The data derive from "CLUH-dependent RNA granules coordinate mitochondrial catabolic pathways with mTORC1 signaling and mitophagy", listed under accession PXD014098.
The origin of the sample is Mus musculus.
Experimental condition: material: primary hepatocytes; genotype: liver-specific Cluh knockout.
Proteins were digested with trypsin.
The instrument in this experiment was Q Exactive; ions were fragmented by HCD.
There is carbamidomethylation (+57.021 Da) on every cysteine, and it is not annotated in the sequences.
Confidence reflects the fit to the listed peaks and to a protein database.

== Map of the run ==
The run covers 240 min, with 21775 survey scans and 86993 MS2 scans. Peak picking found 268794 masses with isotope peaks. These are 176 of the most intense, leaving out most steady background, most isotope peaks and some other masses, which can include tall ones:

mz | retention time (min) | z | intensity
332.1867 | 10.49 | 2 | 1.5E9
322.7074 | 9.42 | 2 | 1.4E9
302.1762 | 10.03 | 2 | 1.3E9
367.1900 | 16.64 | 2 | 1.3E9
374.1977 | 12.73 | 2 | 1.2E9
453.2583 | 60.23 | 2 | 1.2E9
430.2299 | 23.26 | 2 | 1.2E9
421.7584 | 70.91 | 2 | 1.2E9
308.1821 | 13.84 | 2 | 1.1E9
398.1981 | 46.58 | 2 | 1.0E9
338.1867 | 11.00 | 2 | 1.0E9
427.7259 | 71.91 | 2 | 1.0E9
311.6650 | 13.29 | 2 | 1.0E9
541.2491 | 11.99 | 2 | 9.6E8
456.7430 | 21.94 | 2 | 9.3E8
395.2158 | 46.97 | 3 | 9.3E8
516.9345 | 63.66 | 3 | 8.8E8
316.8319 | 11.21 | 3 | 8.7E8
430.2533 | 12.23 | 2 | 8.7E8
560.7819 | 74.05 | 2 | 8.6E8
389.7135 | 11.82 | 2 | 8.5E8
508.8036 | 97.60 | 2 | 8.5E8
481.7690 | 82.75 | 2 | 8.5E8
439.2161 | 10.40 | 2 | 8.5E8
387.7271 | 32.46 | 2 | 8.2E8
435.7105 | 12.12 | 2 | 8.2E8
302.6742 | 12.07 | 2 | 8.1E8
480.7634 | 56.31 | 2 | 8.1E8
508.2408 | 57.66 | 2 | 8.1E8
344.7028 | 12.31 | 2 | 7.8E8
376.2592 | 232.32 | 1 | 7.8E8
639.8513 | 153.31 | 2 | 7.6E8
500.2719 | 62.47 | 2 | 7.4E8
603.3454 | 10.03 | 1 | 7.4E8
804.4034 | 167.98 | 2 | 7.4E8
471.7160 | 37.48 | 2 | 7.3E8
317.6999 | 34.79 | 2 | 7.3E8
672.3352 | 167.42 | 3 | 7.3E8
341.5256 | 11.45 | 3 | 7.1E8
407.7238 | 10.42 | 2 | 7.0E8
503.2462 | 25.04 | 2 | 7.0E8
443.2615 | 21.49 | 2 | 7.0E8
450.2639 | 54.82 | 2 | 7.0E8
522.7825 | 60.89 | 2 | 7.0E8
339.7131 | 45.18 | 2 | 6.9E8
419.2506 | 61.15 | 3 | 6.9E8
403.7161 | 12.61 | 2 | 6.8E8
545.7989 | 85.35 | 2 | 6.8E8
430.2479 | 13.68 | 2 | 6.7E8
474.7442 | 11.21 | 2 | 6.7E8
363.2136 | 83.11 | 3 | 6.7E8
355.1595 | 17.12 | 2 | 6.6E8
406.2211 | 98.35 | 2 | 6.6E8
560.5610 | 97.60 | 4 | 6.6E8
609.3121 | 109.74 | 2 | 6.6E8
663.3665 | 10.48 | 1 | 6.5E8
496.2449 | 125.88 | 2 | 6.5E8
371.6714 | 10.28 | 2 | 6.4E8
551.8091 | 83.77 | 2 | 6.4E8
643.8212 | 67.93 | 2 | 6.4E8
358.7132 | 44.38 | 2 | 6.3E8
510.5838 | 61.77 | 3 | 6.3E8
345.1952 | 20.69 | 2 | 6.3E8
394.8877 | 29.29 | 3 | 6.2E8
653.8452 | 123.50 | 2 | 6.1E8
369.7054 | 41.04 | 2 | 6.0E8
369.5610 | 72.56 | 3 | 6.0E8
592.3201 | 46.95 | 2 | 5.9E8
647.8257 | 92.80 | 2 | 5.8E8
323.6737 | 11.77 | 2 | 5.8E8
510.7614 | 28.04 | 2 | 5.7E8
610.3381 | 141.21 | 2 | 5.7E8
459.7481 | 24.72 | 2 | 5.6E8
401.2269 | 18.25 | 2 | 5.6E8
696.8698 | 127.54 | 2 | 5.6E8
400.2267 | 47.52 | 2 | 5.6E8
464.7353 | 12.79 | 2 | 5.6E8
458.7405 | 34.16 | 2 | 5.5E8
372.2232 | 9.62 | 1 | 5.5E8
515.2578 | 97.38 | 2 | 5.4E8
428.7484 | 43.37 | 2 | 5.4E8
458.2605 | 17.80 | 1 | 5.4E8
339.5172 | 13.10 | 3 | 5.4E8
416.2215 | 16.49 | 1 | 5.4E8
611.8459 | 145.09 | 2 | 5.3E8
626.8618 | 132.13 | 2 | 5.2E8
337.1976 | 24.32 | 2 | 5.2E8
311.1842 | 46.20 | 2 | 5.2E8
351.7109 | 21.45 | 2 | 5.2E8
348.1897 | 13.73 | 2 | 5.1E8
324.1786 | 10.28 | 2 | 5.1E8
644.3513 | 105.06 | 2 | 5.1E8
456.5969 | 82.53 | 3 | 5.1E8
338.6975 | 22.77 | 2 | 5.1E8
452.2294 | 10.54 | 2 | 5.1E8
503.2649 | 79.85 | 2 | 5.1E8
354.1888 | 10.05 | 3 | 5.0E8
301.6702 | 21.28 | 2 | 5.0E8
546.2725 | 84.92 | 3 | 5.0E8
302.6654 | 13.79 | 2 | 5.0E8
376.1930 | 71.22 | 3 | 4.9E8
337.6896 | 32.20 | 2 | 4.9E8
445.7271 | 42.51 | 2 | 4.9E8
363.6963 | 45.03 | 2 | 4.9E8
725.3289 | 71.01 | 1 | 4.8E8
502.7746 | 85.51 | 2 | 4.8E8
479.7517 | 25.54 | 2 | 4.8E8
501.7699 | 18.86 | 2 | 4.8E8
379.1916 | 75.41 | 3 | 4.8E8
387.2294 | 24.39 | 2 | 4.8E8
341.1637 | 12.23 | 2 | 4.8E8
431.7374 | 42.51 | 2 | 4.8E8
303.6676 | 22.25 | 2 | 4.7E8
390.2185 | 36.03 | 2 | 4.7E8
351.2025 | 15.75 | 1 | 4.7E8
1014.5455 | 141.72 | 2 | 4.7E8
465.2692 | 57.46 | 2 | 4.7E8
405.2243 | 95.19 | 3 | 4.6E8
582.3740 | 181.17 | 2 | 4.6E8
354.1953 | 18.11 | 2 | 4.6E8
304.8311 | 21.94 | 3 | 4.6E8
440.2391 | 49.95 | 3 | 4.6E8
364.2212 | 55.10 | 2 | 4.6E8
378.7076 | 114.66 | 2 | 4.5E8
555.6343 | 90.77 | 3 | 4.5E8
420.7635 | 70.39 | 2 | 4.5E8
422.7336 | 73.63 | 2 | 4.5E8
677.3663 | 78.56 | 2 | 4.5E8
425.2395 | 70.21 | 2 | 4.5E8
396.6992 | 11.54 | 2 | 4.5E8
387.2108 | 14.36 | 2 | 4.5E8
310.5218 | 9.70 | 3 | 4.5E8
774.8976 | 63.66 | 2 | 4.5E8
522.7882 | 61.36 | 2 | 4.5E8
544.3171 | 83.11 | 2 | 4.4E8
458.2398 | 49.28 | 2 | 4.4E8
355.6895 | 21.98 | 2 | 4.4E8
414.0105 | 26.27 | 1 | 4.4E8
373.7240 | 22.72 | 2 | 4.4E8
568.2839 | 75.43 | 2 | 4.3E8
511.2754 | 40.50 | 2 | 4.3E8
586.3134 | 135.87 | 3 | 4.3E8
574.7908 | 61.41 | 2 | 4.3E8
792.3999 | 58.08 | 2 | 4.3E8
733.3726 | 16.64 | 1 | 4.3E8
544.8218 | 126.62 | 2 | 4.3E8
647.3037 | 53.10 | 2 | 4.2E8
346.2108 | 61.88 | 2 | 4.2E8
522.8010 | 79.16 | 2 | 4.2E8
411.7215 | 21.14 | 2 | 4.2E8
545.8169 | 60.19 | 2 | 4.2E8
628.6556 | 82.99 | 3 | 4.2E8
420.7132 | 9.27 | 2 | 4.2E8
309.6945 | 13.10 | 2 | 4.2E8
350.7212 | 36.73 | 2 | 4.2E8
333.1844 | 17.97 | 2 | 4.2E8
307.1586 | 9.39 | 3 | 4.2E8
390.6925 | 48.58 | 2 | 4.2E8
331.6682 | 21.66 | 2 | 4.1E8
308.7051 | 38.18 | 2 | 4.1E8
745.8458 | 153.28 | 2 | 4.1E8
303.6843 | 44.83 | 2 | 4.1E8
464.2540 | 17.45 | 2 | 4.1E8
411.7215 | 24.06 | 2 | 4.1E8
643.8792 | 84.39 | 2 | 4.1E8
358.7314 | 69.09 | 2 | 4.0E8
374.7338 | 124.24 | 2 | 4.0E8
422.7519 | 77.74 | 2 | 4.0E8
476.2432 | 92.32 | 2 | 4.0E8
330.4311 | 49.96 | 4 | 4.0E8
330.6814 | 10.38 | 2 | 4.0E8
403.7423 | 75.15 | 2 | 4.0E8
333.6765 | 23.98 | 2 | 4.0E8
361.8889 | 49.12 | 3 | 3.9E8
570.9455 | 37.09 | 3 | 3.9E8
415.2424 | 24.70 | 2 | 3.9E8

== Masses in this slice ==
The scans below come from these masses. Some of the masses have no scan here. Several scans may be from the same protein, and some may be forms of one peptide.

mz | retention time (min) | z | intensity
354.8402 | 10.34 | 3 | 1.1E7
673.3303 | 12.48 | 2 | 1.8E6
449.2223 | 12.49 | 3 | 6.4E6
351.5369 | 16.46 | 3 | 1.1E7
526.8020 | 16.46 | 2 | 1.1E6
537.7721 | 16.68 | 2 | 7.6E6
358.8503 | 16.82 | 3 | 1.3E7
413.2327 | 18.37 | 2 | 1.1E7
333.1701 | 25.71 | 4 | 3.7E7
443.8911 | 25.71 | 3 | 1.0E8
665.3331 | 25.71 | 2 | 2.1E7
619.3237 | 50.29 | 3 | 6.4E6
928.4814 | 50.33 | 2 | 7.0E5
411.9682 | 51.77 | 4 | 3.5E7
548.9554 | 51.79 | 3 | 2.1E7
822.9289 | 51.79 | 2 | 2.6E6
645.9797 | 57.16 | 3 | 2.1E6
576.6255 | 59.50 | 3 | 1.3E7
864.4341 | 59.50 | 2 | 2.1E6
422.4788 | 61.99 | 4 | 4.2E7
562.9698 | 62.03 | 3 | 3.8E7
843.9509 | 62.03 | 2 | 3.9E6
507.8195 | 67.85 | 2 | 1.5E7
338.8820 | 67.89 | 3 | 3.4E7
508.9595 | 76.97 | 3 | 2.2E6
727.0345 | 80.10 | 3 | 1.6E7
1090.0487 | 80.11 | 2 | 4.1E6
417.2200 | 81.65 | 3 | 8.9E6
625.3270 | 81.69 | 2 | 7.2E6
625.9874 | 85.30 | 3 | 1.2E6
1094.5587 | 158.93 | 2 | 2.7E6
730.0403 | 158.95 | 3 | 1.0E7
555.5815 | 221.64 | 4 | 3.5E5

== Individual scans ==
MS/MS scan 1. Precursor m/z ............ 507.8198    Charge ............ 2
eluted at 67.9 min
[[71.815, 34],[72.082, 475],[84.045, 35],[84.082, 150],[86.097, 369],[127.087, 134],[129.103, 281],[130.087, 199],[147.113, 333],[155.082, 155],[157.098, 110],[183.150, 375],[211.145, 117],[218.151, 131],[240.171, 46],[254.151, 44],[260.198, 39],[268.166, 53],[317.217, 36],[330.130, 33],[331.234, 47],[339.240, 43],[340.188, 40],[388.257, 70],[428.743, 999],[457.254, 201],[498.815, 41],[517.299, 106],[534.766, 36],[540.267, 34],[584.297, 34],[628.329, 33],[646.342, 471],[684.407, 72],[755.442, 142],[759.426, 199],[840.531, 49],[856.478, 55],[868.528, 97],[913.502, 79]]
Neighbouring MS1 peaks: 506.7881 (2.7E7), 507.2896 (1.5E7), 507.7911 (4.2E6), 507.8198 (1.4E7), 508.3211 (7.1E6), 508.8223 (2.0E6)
Likeliest peptide: LTARLEALK
Estimated probability: 90%
Source protein: Apolipoprotein A-I (APOA1, P15497, Bos taurus), a common contaminant
Marked peaks: immonium E-H2O (84.05) | immonium K-NH3 (84.08) | immonium L/I (86.10) | y1-H2O (129.10) | y1-NH3 (130.09) | y1 (147.11) | y2 (260.20) | b3-H2O (268.17) | y3 (331.23) | precursor-H2O^2+ (498.82) | b6 (684.41) | b7 (755.44) | a8 (840.53) | b8 (868.53)

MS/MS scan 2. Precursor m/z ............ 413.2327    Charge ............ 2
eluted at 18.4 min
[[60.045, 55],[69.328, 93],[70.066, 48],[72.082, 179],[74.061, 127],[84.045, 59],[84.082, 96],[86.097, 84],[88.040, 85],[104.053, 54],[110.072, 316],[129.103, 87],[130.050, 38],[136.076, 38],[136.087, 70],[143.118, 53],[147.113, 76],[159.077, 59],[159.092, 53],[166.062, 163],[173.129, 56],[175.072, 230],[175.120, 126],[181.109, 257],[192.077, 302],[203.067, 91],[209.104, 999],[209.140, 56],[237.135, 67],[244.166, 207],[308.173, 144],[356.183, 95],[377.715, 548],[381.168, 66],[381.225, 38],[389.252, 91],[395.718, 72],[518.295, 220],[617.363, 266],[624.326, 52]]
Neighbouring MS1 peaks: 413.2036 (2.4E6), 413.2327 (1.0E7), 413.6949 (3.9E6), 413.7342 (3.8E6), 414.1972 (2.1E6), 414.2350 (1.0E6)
Likeliest peptide: AHVETLR
Estimated probability: 99%
Source protein: Apolipoprotein A-I (APOA1, P15497, Bos taurus), a common contaminant
Marked peaks: immonium V (72.08) | immonium T (74.06) | immonium E-H2O (84.05) | immonium L/I (86.10) | immonium H (110.07) | y1 (175.12) | a2 (181.11) | b2 (209.10) | int(HV-CO) (209.14) | int(HV) (237.14) | b3 (308.17) | y6^2+ (377.72) | y3 (389.25) | y4 (518.30) | y5 (617.36)

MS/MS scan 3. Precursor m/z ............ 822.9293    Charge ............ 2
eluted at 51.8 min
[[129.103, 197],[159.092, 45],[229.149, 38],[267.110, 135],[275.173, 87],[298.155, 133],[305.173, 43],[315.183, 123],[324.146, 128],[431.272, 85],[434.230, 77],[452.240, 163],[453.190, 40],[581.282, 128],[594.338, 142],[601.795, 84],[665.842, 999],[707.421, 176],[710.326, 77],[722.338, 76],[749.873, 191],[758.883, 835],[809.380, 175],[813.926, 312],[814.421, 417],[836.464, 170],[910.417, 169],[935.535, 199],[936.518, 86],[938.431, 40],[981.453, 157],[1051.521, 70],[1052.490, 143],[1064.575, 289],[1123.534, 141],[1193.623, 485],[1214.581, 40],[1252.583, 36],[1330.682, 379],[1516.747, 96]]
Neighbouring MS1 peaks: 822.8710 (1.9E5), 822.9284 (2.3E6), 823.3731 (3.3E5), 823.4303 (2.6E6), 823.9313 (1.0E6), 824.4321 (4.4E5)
Likeliest peptide: KWHEEVEIYRQK
Estimated probability: 99%
Source protein: Apolipoprotein A-I (APOA1, P15497, Bos taurus), a common contaminant
Marked peaks: y1-H2O (129.10) | immonium W (159.09) | int(HE) (267.11) | y2 (275.17) | b2-NH3 (298.16) | b2 (315.18) | int(WH) (324.15) | y3 (431.27) | b3-H2O (434.23) | b3 (452.24) | int(WHE) (453.19) | b4 (581.28) | y4 (594.34) | y10^2+ (665.84) | y5 (707.42) | b5 (710.33) | b11^2+ (749.87) | y11^2+ (758.88) | precursor-H2O^2+ (813.93) | precursor-NH3^2+ (814.42) | y6 (836.46) | y7 (935.54) | b7 (938.43) | b8 (1051.52) | y8 (1064.58) | y9 (1193.62) | b9 (1214.58) | y10 (1330.68) | y11 (1516.75)

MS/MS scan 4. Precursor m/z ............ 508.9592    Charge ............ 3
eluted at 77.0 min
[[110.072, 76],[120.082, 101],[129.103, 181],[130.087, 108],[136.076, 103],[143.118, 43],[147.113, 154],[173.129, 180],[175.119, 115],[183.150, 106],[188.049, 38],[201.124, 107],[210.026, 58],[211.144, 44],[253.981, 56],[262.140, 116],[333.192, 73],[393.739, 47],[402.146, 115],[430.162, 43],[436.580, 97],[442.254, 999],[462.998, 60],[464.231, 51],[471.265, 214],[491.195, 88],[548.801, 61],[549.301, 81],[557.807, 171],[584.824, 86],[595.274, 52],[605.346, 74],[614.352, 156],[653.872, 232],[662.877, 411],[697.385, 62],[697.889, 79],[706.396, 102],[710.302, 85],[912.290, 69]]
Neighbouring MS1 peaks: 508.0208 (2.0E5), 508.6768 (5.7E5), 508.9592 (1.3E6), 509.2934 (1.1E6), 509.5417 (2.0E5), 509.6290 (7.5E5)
Likeliest peptide: LSPLAQELRDRAR
Estimated probability: 99%
Source protein: Apolipoprotein A-I (APOA1, P15497, Bos taurus), a common contaminant
Marked peaks: a2 (173.13) | y1 (175.12) | b2 (201.12) | y6^2+ (393.74) | y11^3+ (442.25) | y12^3+ (471.27) | y9-H2O^2+ (548.80) | y9-NH3^2+ (549.30) | y9^2+ (557.81) | y10-H2O^2+ (605.35) | y10^2+ (614.35) | y11-H2O^2+ (653.87) | y11^2+ (662.88) | y12-H2O^2+ (697.39) | y12-H2O^2+ iso1 (697.89) | y12^2+ (706.40)

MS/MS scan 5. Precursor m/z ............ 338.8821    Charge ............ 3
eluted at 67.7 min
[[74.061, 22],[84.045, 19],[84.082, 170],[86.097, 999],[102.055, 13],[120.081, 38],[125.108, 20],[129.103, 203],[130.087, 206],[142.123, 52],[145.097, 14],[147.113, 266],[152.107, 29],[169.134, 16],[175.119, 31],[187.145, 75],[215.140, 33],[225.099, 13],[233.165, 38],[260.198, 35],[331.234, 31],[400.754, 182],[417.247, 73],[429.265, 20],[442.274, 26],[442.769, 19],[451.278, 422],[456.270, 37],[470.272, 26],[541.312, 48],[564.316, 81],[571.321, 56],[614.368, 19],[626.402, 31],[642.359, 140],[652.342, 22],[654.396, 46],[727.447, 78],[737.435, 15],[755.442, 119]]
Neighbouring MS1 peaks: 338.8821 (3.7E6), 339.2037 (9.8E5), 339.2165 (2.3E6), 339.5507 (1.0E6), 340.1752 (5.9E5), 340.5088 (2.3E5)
The same neutral mass as scan 1, at another charge and at about the same time. Recurring here: that scan's b7, y1, y2 and y3.
Likeliest peptide: LTARLEALK
Estimated probability: 99%
Source protein: Apolipoprotein A-I (APOA1, P15497, Bos taurus), a common contaminant
Marked peaks: y1^2+ (74.06) | immonium E-H2O (84.05) | immonium K-NH3 (84.08) | immonium L/I (86.10) | immonium E (102.06) | y1-H2O (129.10) | y1-NH3 (130.09) | y1 (147.11) | a2 (187.15) | b2 (215.14) | y2 (260.20) | y3 (331.23) | y7^2+ (400.75) | b4 (442.27) | y8-NH3^2+ (442.77) | y8^2+ (451.28) | int(ARLE) (470.27) | a7 (727.45) | b7-H2O (737.44) | b7 (755.44)

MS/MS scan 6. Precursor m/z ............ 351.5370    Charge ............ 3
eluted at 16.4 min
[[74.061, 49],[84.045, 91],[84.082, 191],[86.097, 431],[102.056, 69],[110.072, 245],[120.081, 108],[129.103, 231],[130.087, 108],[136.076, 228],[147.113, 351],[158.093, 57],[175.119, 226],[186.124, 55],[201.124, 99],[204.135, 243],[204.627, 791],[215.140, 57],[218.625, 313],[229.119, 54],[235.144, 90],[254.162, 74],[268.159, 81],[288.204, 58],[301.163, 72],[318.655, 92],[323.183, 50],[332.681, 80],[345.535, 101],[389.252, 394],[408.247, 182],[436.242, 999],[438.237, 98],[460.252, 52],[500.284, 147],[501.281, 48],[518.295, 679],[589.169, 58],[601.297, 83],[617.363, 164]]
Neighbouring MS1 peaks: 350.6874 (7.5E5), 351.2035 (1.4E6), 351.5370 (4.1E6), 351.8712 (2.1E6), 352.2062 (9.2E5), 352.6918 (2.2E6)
Compared with scan 2, this peptide measures about 227.14 Da heavier. The peaks in common include scan 2's y1, y3, y4 and y5. Shifted by that mass: scan 2's b2 to 436.24 (b4 here).
Likeliest peptide: ARAHVETLR
Estimated probability: 99%
Source protein: Apolipoprotein A-I (APOA1, P15497, Bos taurus), a common contaminant
Marked peaks: immonium T (74.06) | immonium E-H2O (84.05) | immonium L/I (86.10) | immonium E (102.06) | immonium H (110.07) | y1-NH3 (158.09) | y1 (175.12) | y3-H2O^2+ (186.12) | int(VE-CO) (201.12) | int(TL) (215.14) | b4^2+ (218.63) | int(VE) (229.12) | b5^2+ (268.16) | y2 (288.20) | b6^2+ (332.68) | precursor-H2O^3+ (345.54) | y3 (389.25) | a4 (408.25) | b4 (436.24) | y4-H2O (500.28) | y4 (518.30) | y5 (617.36)

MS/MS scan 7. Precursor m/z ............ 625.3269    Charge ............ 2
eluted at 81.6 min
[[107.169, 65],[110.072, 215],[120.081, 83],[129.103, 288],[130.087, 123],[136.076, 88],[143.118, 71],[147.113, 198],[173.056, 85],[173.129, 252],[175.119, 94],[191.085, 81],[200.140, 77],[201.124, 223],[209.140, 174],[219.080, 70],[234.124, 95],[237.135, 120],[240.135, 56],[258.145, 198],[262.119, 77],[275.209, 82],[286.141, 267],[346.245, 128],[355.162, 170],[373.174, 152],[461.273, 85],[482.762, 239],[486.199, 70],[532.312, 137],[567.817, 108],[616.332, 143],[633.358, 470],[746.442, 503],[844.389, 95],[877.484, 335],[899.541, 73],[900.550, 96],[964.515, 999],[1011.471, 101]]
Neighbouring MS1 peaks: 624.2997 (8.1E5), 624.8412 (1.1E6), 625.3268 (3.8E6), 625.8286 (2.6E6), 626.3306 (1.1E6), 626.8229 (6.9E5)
Likeliest peptide: DGISMLTADAKK
Estimated probability: 99%
Source protein: Junctional adhesion molecule A (F11r, O88792)
Marked peaks: y1-H2O (129.10) | y1-NH3 (130.09) | y1 (147.11) | b2 (173.06) | int(IS-CO) (173.13) | int(SM-CO) (191.09) | int(AK) (200.14) | int(IS) (201.12) | int(SM) (219.08) | a3 (258.15) | y2 (275.21) | b3 (286.14) | y3 (346.25) | b4-H2O (355.16) | b4 (373.17) | y4 (461.27) | y9^2+ (482.76) | b5-H2O (486.20) | y5 (532.31) | y11^2+ (567.82) | y6 (633.36) | y7 (746.44) | y8 (877.48) | y9 (964.52)

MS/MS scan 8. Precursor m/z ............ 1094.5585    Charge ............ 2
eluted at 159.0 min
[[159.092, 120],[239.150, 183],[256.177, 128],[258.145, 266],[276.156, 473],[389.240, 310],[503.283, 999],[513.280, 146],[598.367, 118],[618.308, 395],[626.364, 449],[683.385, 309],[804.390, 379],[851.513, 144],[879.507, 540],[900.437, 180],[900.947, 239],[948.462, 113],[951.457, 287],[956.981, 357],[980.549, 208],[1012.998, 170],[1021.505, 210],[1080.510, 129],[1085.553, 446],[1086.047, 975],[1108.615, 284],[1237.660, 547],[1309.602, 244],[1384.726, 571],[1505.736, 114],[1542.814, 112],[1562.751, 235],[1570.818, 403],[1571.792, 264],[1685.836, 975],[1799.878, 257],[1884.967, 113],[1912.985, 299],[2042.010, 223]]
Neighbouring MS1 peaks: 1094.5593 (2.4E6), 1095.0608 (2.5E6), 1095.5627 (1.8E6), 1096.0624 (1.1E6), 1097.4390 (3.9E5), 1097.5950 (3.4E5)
Likeliest peptide: VREQLGPVTQEFWDNLEK
Estimated probability: 99%
Source protein: Apolipoprotein A-I (APOA1, P15497, Bos taurus), a common contaminant
Marked peaks: immonium W (159.09) | b2-NH3 (239.15) | b2 (256.18) | y2-H2O (258.15) | y2 (276.16) | y3 (389.24) | y4 (503.28) | b4 (513.28) | a5 (598.37) | y5 (618.31) | b5 (626.36) | b6 (683.39) | y6 (804.39) | a8 (851.51) | b8 (879.51) | b15^2+ (900.44) | b16-NH3^2+ (948.46) | y7 (951.46) | b16^2+ (956.98) | b9 (980.55) | b17-NH3^2+ (1013.00) | b17^2+ (1021.51) | y8 (1080.51) | precursor-H2O^2+ (1085.55) | precursor-NH3^2+ (1086.05) | b10 (1108.62) | b11 (1237.66) | y10 (1309.60) | b12 (1384.73) | y12 (1505.74) | a13 (1542.81) | y13 (1562.75) | b13 (1570.82) | b14 (1685.84) | b15 (1799.88) | a16 (1884.97) | b16 (1912.99) | b17 (2042.01)

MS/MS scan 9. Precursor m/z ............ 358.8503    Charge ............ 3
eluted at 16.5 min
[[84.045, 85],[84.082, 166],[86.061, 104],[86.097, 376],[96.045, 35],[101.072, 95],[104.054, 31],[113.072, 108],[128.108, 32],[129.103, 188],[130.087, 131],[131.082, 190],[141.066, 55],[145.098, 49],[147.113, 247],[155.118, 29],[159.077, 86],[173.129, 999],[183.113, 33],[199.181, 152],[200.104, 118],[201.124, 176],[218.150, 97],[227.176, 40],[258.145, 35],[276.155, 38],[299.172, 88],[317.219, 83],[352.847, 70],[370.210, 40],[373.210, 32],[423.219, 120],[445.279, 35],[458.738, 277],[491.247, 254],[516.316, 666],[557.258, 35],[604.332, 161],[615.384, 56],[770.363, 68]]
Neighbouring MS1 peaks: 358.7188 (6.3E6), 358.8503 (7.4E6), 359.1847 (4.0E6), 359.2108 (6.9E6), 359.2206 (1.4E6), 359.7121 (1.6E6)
Likeliest peptide: GTANARMPEK
Estimated probability: 99%
Source protein: Large ribosomal subunit protein eL19 (Rpl19, P84099)
Marked peaks: immonium E-H2O (84.05) | immonium K-NH3 (84.08) | immonium M (104.05) | y1-H2O (129.10) | y1-NH3 (130.09) | a2 (131.08) | b2-H2O (141.07) | y1 (147.11) | b2 (159.08) | y2-H2O (258.15) | y2 (276.16) | precursor-H2O^3+ (352.85) | y3 (373.21) | y7^2+ (423.22) | y8^2+ (458.74)

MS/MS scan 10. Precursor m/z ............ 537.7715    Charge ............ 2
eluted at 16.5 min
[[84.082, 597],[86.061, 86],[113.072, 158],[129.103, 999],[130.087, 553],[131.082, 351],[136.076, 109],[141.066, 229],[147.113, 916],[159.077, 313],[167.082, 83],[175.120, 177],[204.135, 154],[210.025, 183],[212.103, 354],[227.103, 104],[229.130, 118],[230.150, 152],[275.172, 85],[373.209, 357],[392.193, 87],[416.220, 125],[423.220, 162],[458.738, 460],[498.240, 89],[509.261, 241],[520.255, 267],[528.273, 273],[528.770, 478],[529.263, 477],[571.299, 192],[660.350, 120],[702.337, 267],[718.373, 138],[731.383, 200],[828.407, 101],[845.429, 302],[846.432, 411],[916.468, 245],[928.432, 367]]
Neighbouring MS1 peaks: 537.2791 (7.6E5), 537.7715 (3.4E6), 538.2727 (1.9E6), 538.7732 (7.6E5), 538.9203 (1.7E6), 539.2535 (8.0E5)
Same neutral mass as scan 9, at another charge and at about the same time. Shared peaks include scan 9's b2, y1, y3, y7^2+ and y8^2+.
Likeliest peptide: GTANARMPEK
Estimated probability: 99%
Source protein: Large ribosomal subunit protein eL19 (Rpl19, P84099)
Marked peaks: immonium K-NH3 (84.08) | y1-H2O (129.10) | y1-NH3 (130.09) | a2 (131.08) | b2-H2O (141.07) | y1 (147.11) | b2 (159.08) | b3-H2O (212.10) | int(PE) (227.10) | y3 (373.21) | y7^2+ (423.22) | y8^2+ (458.74) | y9^2+ (509.26) | precursor-H2O^2+ (528.77) | precursor-NH3^2+ (529.26) | b6 (571.30) | y5 (660.35) | b7 (702.34) | y6 (731.38) | y7-NH3 (828.41) | y7 (845.43) | y8 (916.47) | b9 (928.43)

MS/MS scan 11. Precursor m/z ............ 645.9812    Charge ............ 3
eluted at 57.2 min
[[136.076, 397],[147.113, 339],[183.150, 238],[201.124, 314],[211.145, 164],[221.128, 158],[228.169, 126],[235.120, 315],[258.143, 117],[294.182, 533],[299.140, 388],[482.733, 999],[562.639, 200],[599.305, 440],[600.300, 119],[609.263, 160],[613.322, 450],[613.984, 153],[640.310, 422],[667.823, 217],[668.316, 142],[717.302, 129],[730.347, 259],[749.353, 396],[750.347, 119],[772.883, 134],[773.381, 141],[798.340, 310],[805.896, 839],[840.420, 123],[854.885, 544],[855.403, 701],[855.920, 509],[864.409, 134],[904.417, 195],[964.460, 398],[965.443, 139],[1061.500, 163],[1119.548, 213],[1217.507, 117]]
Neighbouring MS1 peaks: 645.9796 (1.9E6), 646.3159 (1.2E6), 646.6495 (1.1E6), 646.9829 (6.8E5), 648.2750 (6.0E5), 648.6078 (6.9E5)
Likeliest peptide: KVIYSQPSTRS(ph)EGEFK
Estimated probability: 45%
Other candidates: KVIYSQPS(ph)TRSEGEFK - 25%; KVIYSQPST(ph)RSEGEFK - 15%
Localization is not certain.
Source protein: Junctional adhesion molecule A (F11r, O88792)
Marked peaks (top candidate): immonium Y (136.08) | y1 (147.11) | b2-NH3 (211.15) | b2 (228.17) | y2 (294.18) | y10^2+ (609.26) | precursor-H3PO4^3+ (613.32) | precursor-NH3^3+ (640.31) | y12-H3PO4^2+ (667.82) | y13-H3PO4^2+ (749.35) | b14-H3PO4^2+ (772.88) | b14-H3PO4^2+ iso1 (773.38) | y13^2+ (798.34) | y14-H3PO4^2+ (805.90) | y14^2+ (854.89) | y15^2+ (904.42) | y10-H3PO4 (1119.55) | y10 (1217.51)

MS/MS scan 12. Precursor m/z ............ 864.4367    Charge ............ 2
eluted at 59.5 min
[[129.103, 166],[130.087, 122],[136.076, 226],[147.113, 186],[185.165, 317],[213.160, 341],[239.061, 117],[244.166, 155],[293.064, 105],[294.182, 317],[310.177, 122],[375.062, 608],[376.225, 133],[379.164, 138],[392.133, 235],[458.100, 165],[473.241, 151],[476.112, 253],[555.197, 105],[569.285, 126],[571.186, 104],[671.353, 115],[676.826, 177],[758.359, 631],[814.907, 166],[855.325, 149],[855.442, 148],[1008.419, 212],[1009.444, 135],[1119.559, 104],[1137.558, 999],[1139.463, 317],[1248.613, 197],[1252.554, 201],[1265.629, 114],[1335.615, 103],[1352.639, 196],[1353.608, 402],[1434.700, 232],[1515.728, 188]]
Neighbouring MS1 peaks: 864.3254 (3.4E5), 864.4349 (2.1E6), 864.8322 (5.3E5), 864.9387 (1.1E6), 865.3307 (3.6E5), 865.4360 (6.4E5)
Likeliest peptide: VIYSQPSTRSEGEFK
Estimated probability: 99%
Source protein: Junctional adhesion molecule A (F11r, O88792)
Marked peaks: y1-H2O (129.10) | y1-NH3 (130.09) | immonium Y (136.08) | y1 (147.11) | a2 (185.17) | b2 (213.16) | y2 (294.18) | b3 (376.23) | int(YSQ) (379.16) | y10^2+ (569.29) | b6-NH3 (671.35) | y12^2+ (676.83) | y13^2+ (758.36) | y14^2+ (814.91) | precursor-H2O^2+ (855.44) | b10 (1119.56) | y10 (1137.56) | b11 (1248.61) | y11 (1265.63) | y12-NH3 (1335.62) | y12 (1352.64) | b13 (1434.70) | y13 (1515.73)

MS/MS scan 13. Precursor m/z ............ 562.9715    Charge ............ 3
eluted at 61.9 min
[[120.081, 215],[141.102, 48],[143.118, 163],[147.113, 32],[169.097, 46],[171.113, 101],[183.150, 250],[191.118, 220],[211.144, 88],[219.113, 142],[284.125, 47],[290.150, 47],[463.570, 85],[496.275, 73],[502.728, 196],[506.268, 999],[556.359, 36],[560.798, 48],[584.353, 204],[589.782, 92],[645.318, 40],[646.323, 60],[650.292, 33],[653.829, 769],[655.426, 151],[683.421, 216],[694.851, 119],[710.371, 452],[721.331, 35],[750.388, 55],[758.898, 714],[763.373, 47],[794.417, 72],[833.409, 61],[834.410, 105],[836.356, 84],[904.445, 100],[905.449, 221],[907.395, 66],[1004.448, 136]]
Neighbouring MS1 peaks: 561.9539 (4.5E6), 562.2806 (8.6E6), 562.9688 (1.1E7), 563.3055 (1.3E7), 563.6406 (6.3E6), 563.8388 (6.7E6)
Likeliest peptide: VAPLGEEFREGARQK
Estimated probability: 99%
Source protein: Apolipoprotein A-I (APOA1, P15497, Bos taurus), a common contaminant
Marked peaks: immonium F (120.08) | int(AP-CO) (141.10) | a2 (143.12) | y1 (147.11) | int(AP) (169.10) | b2 (171.11) | int(PL-CO) (183.15) | int(PL) (211.14) | y8^2+ (496.28) | y13^3+ (506.27) | y9^2+ (560.80) | y11-NH3^2+ (645.32) | y11^2+ (653.83) | y12^2+ (710.37) | y13-NH3^2+ (750.39) | y13^2+ (758.90) | y14^2+ (794.42)

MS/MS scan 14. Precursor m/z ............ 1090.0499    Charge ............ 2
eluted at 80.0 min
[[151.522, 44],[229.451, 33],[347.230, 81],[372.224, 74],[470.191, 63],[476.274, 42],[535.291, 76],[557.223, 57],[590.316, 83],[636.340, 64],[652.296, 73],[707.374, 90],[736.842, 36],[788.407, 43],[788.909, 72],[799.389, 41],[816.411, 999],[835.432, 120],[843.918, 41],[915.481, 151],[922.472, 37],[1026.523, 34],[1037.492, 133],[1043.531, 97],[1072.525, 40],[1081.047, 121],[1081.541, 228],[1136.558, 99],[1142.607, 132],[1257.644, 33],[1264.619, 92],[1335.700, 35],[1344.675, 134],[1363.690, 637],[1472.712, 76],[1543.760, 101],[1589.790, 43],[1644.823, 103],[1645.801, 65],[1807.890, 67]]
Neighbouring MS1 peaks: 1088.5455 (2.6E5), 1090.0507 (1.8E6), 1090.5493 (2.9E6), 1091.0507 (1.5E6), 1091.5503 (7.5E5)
Likeliest peptide: KGSVYTAQSDVQVPENESIK
Estimated probability: 99%
Source protein: Junctional adhesion molecule A (F11r, O88792)
Marked peaks: y3 (347.23) | b4 (372.22) | int(PENE) (470.19) | y4 (476.27) | b5 (535.29) | int(PENES) (557.22) | y5 (590.32) | b6 (636.34) | b7 (707.37) | y7-NH3 (799.39) | y7 (816.41) | b8 (835.43) | b16-NH3^2+ (843.92) | y8 (915.48) | b9 (922.47) | y9-NH3 (1026.52) | b10 (1037.49) | y9 (1043.53) | precursor-H2O^2+ (1081.05) | precursor-NH3^2+ (1081.54) | b11 (1136.56) | y10 (1142.61) | y11 (1257.64) | b12 (1264.62) | a13 (1335.70) | y12 (1344.68) | b13 (1363.69) | y13 (1472.71) | y14 (1543.76) | b15 (1589.79) | y15 (1644.82) | y16 (1807.89)

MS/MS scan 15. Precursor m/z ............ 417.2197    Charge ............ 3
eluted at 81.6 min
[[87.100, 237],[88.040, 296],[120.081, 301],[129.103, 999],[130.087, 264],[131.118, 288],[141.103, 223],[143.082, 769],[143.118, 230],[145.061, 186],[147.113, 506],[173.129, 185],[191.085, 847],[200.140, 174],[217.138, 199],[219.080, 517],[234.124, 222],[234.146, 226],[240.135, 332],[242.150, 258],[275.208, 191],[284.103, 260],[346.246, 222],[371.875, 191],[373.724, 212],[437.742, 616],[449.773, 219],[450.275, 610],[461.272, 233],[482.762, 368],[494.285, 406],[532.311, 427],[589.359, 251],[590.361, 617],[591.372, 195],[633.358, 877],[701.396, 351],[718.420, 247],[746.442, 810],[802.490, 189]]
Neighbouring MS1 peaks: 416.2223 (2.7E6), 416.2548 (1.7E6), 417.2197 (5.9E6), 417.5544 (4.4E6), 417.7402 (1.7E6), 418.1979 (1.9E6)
Same neutral mass as scan 7, in a different charge state and at about the same time. The peaks in common include scan 7's y1, y2, y3, y4, y5, y6, y7 and y9^2+.
Likeliest peptide: DGISMLTADAKK
Estimated probability: 99%
Source protein: Junctional adhesion molecule A (F11r, O88792)
Marked peaks: a1 (88.04) | y1-H2O (129.10) | y1-NH3 (130.09) | a2 (145.06) | y1 (147.11) | y2 (275.21) | y3 (346.25) | y7^2+ (373.72) | y4 (461.27) | y9^2+ (482.76) | y5 (532.31) | y6 (633.36) | y7 (746.44)

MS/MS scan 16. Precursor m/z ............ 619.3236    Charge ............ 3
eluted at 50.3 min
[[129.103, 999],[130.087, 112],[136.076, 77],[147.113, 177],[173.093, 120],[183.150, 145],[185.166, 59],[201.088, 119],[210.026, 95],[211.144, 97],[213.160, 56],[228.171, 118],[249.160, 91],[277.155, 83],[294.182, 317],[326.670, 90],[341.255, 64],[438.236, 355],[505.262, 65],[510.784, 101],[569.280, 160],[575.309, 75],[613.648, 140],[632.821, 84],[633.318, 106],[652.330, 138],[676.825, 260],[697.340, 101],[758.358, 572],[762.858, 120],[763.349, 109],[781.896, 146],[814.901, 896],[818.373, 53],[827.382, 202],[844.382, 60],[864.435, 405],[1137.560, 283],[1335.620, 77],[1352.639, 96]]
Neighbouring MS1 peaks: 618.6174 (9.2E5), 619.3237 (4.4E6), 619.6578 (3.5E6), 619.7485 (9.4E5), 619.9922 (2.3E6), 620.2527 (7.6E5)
Against scan 12, the neutral mass is about 128.09 Da heavier. The peaks in common include that scan's y1, y2, y10, y10^2+, y12, y12^2+, y13^2+ and y14^2+. Moved by the same mass: scan 12's b2 to 341.26 (b3 here).
Likeliest peptide: KVIYSQPSTRSEGEFK
Estimated probability: 99%
Source protein: Junctional adhesion molecule A (F11r, O88792)
Marked peaks: y1-H2O (129.10) | y1-NH3 (130.09) | immonium Y (136.08) | y1 (147.11) | int(VI-CO) (185.17) | b2-NH3 (211.14) | int(VI) (213.16) | b2 (228.17) | y2-NH3 (277.16) | y2 (294.18) | b3 (341.26) | y10^2+ (569.28) | precursor-NH3^3+ (613.65) | y12^2+ (676.83) | y13^2+ (758.36) | b14^2+ (781.90) | y14^2+ (814.90) | y15^2+ (864.44) | y10 (1137.56) | y12-NH3 (1335.62) | y12 (1352.64)

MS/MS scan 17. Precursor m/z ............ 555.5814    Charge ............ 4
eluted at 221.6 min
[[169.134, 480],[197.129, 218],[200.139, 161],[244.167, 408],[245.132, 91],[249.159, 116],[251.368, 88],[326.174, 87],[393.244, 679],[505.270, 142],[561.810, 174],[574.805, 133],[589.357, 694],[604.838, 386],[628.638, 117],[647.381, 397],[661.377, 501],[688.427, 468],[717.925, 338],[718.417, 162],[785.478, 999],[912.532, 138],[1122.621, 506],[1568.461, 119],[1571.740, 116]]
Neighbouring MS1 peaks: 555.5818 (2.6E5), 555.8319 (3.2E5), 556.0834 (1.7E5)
Likeliest peptide: AKPVLEDLRQ(deam)GLLPVLESLK
Estimated probability: 80%
Source protein: Apolipoprotein A-I (APOA1, P15497, Bos taurus), a common contaminant, if the peptide is right
Marked peaks: int(PV-CO) (169.13) | int(PV) (197.13) | b2 (200.14) | y7^2+ (393.24) | y5 (589.36) | b11^2+ (604.84) | b12^2+ (661.38) | y6 (688.43) | b13^2+ (717.93) | y7 (785.48) | y16^2+ (912.53)

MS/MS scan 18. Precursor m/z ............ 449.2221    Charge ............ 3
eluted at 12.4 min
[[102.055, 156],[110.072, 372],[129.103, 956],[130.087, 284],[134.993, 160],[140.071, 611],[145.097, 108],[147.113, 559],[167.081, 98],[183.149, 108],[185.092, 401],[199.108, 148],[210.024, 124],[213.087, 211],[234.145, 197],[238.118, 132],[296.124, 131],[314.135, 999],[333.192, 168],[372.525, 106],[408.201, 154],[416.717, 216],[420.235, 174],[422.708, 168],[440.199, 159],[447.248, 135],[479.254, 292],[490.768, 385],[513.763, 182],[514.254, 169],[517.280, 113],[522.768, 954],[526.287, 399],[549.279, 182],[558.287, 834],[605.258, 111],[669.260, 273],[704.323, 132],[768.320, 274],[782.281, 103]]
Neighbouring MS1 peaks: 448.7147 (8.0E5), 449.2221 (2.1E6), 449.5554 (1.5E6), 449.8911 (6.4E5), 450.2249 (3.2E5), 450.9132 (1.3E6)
Likeliest peptide: ETASLRQEM(ox)HK
Estimated probability: 99%
Source protein: Apolipoprotein A-I (APOA1, P15497, Bos taurus), a common contaminant
Marked peaks: a1 (102.06) | immonium H (110.07) | y1-H2O (129.10) | y1-NH3 (130.09) | y1 (147.11) | b2-H2O (213.09) | y9^3+ (372.53) | y6^2+ (422.71) | y7^2+ (479.25) | y8-CH4SO^2+ (490.77) | y8-H2O^2+ (513.76) | y8-NH3^2+ (514.25) | y8^2+ (522.77) | y9-CH4SO^2+ (526.29) | y9-H2O^2+ (549.28) | y9^2+ (558.29)

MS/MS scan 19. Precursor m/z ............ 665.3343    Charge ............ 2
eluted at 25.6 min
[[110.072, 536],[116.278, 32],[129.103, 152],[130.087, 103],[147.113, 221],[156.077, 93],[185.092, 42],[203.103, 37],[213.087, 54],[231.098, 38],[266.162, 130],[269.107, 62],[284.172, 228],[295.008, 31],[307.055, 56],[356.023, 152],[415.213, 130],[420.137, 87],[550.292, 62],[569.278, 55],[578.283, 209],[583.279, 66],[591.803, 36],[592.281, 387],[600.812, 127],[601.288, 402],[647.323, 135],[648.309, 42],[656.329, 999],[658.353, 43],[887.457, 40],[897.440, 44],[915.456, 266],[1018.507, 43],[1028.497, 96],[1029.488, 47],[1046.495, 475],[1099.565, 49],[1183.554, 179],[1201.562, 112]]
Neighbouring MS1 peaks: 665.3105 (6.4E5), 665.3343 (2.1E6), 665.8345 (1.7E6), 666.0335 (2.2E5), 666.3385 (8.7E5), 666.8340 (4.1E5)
Likeliest peptide: ETASLRQEMHK
Estimated probability: 98%
Source protein: Apolipoprotein A-I (APOA1, P15497, Bos taurus), a common contaminant
Marked peaks: immonium H (110.07) | y1-H2O (129.10) | y1-NH3 (130.09) | y1 (147.11) | a2 (203.10) | b2-H2O (213.09) | b2 (231.10) | y2-H2O (266.16) | int(MH) (269.11) | y2 (284.17) | y3 (415.21) | y9^2+ (550.29) | b10-H2O^2+ (583.28) | y10-H2O^2+ (591.80) | b10^2+ (592.28) | y10^2+ (600.81) | precursor-H2O^2+ (656.33) | b6 (658.35) | a8 (887.46) | b8-H2O (897.44) | b8 (915.46) | a9 (1018.51) | b9 (1046.50) | y9 (1099.57) | b10 (1183.55)

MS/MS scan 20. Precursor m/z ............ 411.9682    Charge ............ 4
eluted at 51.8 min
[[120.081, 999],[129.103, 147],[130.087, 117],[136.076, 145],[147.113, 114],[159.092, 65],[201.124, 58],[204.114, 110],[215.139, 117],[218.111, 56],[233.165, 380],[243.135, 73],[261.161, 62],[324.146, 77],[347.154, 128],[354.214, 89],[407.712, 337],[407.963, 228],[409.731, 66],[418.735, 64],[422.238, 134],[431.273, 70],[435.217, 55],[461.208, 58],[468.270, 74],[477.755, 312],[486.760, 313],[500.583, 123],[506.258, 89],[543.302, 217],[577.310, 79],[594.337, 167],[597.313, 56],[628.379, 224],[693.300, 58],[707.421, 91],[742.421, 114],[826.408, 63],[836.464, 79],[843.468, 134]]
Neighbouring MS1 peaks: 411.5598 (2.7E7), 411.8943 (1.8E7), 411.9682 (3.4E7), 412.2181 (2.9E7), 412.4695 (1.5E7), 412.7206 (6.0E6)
Same neutral mass as scan 3, in a different charge state and at about the same time. The peaks in common include that scan's y3, y4, y5 and y6.
Likeliest peptide: KWHEEVEIYRQK
Estimated probability: 99%
Source protein: Apolipoprotein A-I (APOA1, P15497, Bos taurus), a common contaminant
Marked peaks: y1-H2O (129.10) | y1-NH3 (130.09) | immonium Y (136.08) | y1 (147.11) | immonium W (159.09) | b3-NH3^2+ (218.11) | b5-NH3^2+ (347.15) | y5^2+ (354.21) | precursor-NH3^4+ (407.71) | precursor-NH3^4+ iso1 (407.96) | y6-H2O^2+ (409.73) | y6^2+ (418.74) | y3 (431.27) | b3-NH3 (435.22) | b7-NH3^2+ (461.21) | y7^2+ (468.27) | y11^3+ (506.26) | y4-NH3 (577.31) | y4 (594.34) | y9^2+ (597.31) | b5-NH3 (693.30) | y5 (707.42) | y6 (836.46)

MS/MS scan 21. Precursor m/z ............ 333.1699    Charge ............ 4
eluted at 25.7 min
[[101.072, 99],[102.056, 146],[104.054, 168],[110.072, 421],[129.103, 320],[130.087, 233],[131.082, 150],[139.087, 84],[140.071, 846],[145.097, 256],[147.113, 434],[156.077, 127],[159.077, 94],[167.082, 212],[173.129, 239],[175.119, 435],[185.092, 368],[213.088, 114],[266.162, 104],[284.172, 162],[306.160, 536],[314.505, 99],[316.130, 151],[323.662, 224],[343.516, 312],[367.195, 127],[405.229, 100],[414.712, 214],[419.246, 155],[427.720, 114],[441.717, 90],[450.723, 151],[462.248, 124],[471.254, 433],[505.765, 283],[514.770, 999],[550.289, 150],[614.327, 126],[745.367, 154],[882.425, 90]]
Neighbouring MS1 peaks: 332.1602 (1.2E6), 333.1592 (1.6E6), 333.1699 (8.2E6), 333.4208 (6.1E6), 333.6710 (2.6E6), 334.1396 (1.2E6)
Same neutral mass as scan 19, at another charge and at about the same time. Recurring here: scan 19's y1, y2 and y9^2+.
Likeliest peptide: ETASLRQEMHK
Estimated probability: 99%
Source protein: Apolipoprotein A-I (APOA1, P15497, Bos taurus), a common contaminant
Marked peaks: immonium Q (101.07) | a1 (102.06) | immonium M (104.05) | immonium H (110.07) | y1-H2O (129.10) | y1-NH3 (130.09) | int(AS-CO) (131.08) | y1 (147.11) | int(AS) (159.08) | b2-H2O (213.09) | y2-H2O (266.16) | y2 (284.17) | y7^3+ (314.51) | y8^3+ (343.52) | y9^3+ (367.20) | y6^2+ (414.71) | y7-H2O^2+ (462.25) | y7^2+ (471.25) | y8-H2O^2+ (505.77) | y8^2+ (514.77) | y9^2+ (550.29)

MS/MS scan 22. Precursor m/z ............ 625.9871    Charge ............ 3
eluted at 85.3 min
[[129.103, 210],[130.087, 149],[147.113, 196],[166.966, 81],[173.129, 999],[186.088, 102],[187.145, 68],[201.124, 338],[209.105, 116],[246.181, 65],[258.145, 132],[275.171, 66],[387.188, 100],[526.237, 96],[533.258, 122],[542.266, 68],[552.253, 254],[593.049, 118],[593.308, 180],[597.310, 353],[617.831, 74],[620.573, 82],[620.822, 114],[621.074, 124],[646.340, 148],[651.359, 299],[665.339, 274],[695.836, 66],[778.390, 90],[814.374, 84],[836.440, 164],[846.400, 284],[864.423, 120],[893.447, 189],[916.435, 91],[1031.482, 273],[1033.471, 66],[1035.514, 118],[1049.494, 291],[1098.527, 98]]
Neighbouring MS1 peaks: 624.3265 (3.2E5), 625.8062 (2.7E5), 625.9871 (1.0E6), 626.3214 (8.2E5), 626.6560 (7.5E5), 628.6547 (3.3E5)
Likeliest peptide: HAGSAGALLDFGQPAHAQK
Estimated probability: 99%
Source protein: Pleckstrin homology domain-containing family G member 3 (Plekhg3, Q4VAC9)
Marked peaks: y1-H2O (129.10) | y1-NH3 (130.09) | y1 (147.11) | b2 (209.11) | y2-NH3 (258.15) | y2 (275.17) | b7 (552.25) | y11-H2O^2+ (597.31) | y6 (651.36) | b8 (665.34) | y8 (836.44) | b10 (893.45) | y10 (1098.53)

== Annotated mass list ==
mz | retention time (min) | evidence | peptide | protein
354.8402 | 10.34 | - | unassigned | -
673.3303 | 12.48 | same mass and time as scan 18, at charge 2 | ETASLRQEM(ox)HK | APOA1 of Bos taurus, a contaminant
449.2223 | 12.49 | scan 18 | ETASLRQEM(ox)HK | APOA1 of Bos taurus, a contaminant
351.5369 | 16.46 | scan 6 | ARAHVETLR | APOA1 of Bos taurus, a contaminant
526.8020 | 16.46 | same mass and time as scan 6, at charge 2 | ARAHVETLR | APOA1 of Bos taurus, a contaminant
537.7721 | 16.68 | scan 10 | GTANARMPEK | Rpl19
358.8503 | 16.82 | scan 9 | GTANARMPEK | Rpl19
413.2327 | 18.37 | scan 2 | AHVETLR | APOA1 of Bos taurus, a contaminant
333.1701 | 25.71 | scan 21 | ETASLRQEMHK | APOA1 of Bos taurus, a contaminant
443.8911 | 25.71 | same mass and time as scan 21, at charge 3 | ETASLRQEMHK | APOA1 of Bos taurus, a contaminant
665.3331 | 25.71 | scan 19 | ETASLRQEMHK | APOA1 of Bos taurus, a contaminant
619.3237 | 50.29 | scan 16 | KVIYSQPSTRSEGEFK | F11r
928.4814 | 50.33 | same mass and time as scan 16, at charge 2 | KVIYSQPSTRSEGEFK | F11r
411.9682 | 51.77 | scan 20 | KWHEEVEIYRQK | APOA1 of Bos taurus, a contaminant
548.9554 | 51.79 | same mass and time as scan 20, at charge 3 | KWHEEVEIYRQK | APOA1 of Bos taurus, a contaminant
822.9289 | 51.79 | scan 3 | KWHEEVEIYRQK | APOA1 of Bos taurus, a contaminant
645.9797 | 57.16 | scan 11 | KVIYSQPSTRS(ph)EGEFK (site uncertain) | F11r
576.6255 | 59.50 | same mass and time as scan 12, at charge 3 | VIYSQPSTRSEGEFK | F11r
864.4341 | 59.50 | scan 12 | VIYSQPSTRSEGEFK | F11r
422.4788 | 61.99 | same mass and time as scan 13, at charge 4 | VAPLGEEFREGARQK | APOA1 of Bos taurus, a contaminant
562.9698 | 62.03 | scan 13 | VAPLGEEFREGARQK | APOA1 of Bos taurus, a contaminant
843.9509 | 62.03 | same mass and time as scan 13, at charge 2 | VAPLGEEFREGARQK | APOA1 of Bos taurus, a contaminant
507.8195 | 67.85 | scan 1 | LTARLEALK | APOA1 of Bos taurus, a contaminant
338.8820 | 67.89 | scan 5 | LTARLEALK | APOA1 of Bos taurus, a contaminant
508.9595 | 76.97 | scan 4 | LSPLAQELRDRAR | APOA1 of Bos taurus, a contaminant
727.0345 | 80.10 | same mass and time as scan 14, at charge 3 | KGSVYTAQSDVQVPENESIK | F11r
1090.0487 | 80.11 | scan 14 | KGSVYTAQSDVQVPENESIK | F11r
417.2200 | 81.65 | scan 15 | DGISMLTADAKK | F11r
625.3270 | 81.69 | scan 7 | DGISMLTADAKK | F11r
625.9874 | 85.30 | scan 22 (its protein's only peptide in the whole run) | HAGSAGALLDFGQPAHAQK | Plekhg3 (rests on one peptide)
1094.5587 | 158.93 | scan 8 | VREQLGPVTQEFWDNLEK | APOA1 of Bos taurus, a contaminant
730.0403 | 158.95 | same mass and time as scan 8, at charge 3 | VREQLGPVTQEFWDNLEK | APOA1 of Bos taurus, a contaminant
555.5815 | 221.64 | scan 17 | AKPVLEDLRQ(deam)GLLPVLESLK (uncertain) | APOA1 of Bos taurus, a contaminant, if the peptide is right

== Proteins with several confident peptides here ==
- Scans 1, 2, 3, 4, 5, 6, 8, 13, 18, 19, 20 and 21: 8 peptides of Apolipoprotein A-I (APOA1, P15497, Bos taurus), a common contaminant. These scans cover residues 83-111, 130-156, 164-183 and 197-205 of its 265 residues. Scan 17 may belong here too.
- Scans 7, 11, 12, 14, 15 and 16: 4 peptides of Junctional adhesion molecule A (F11r, O88792). These scans cover residues 27-46, 168-179 and 278-293 of its 300 residues.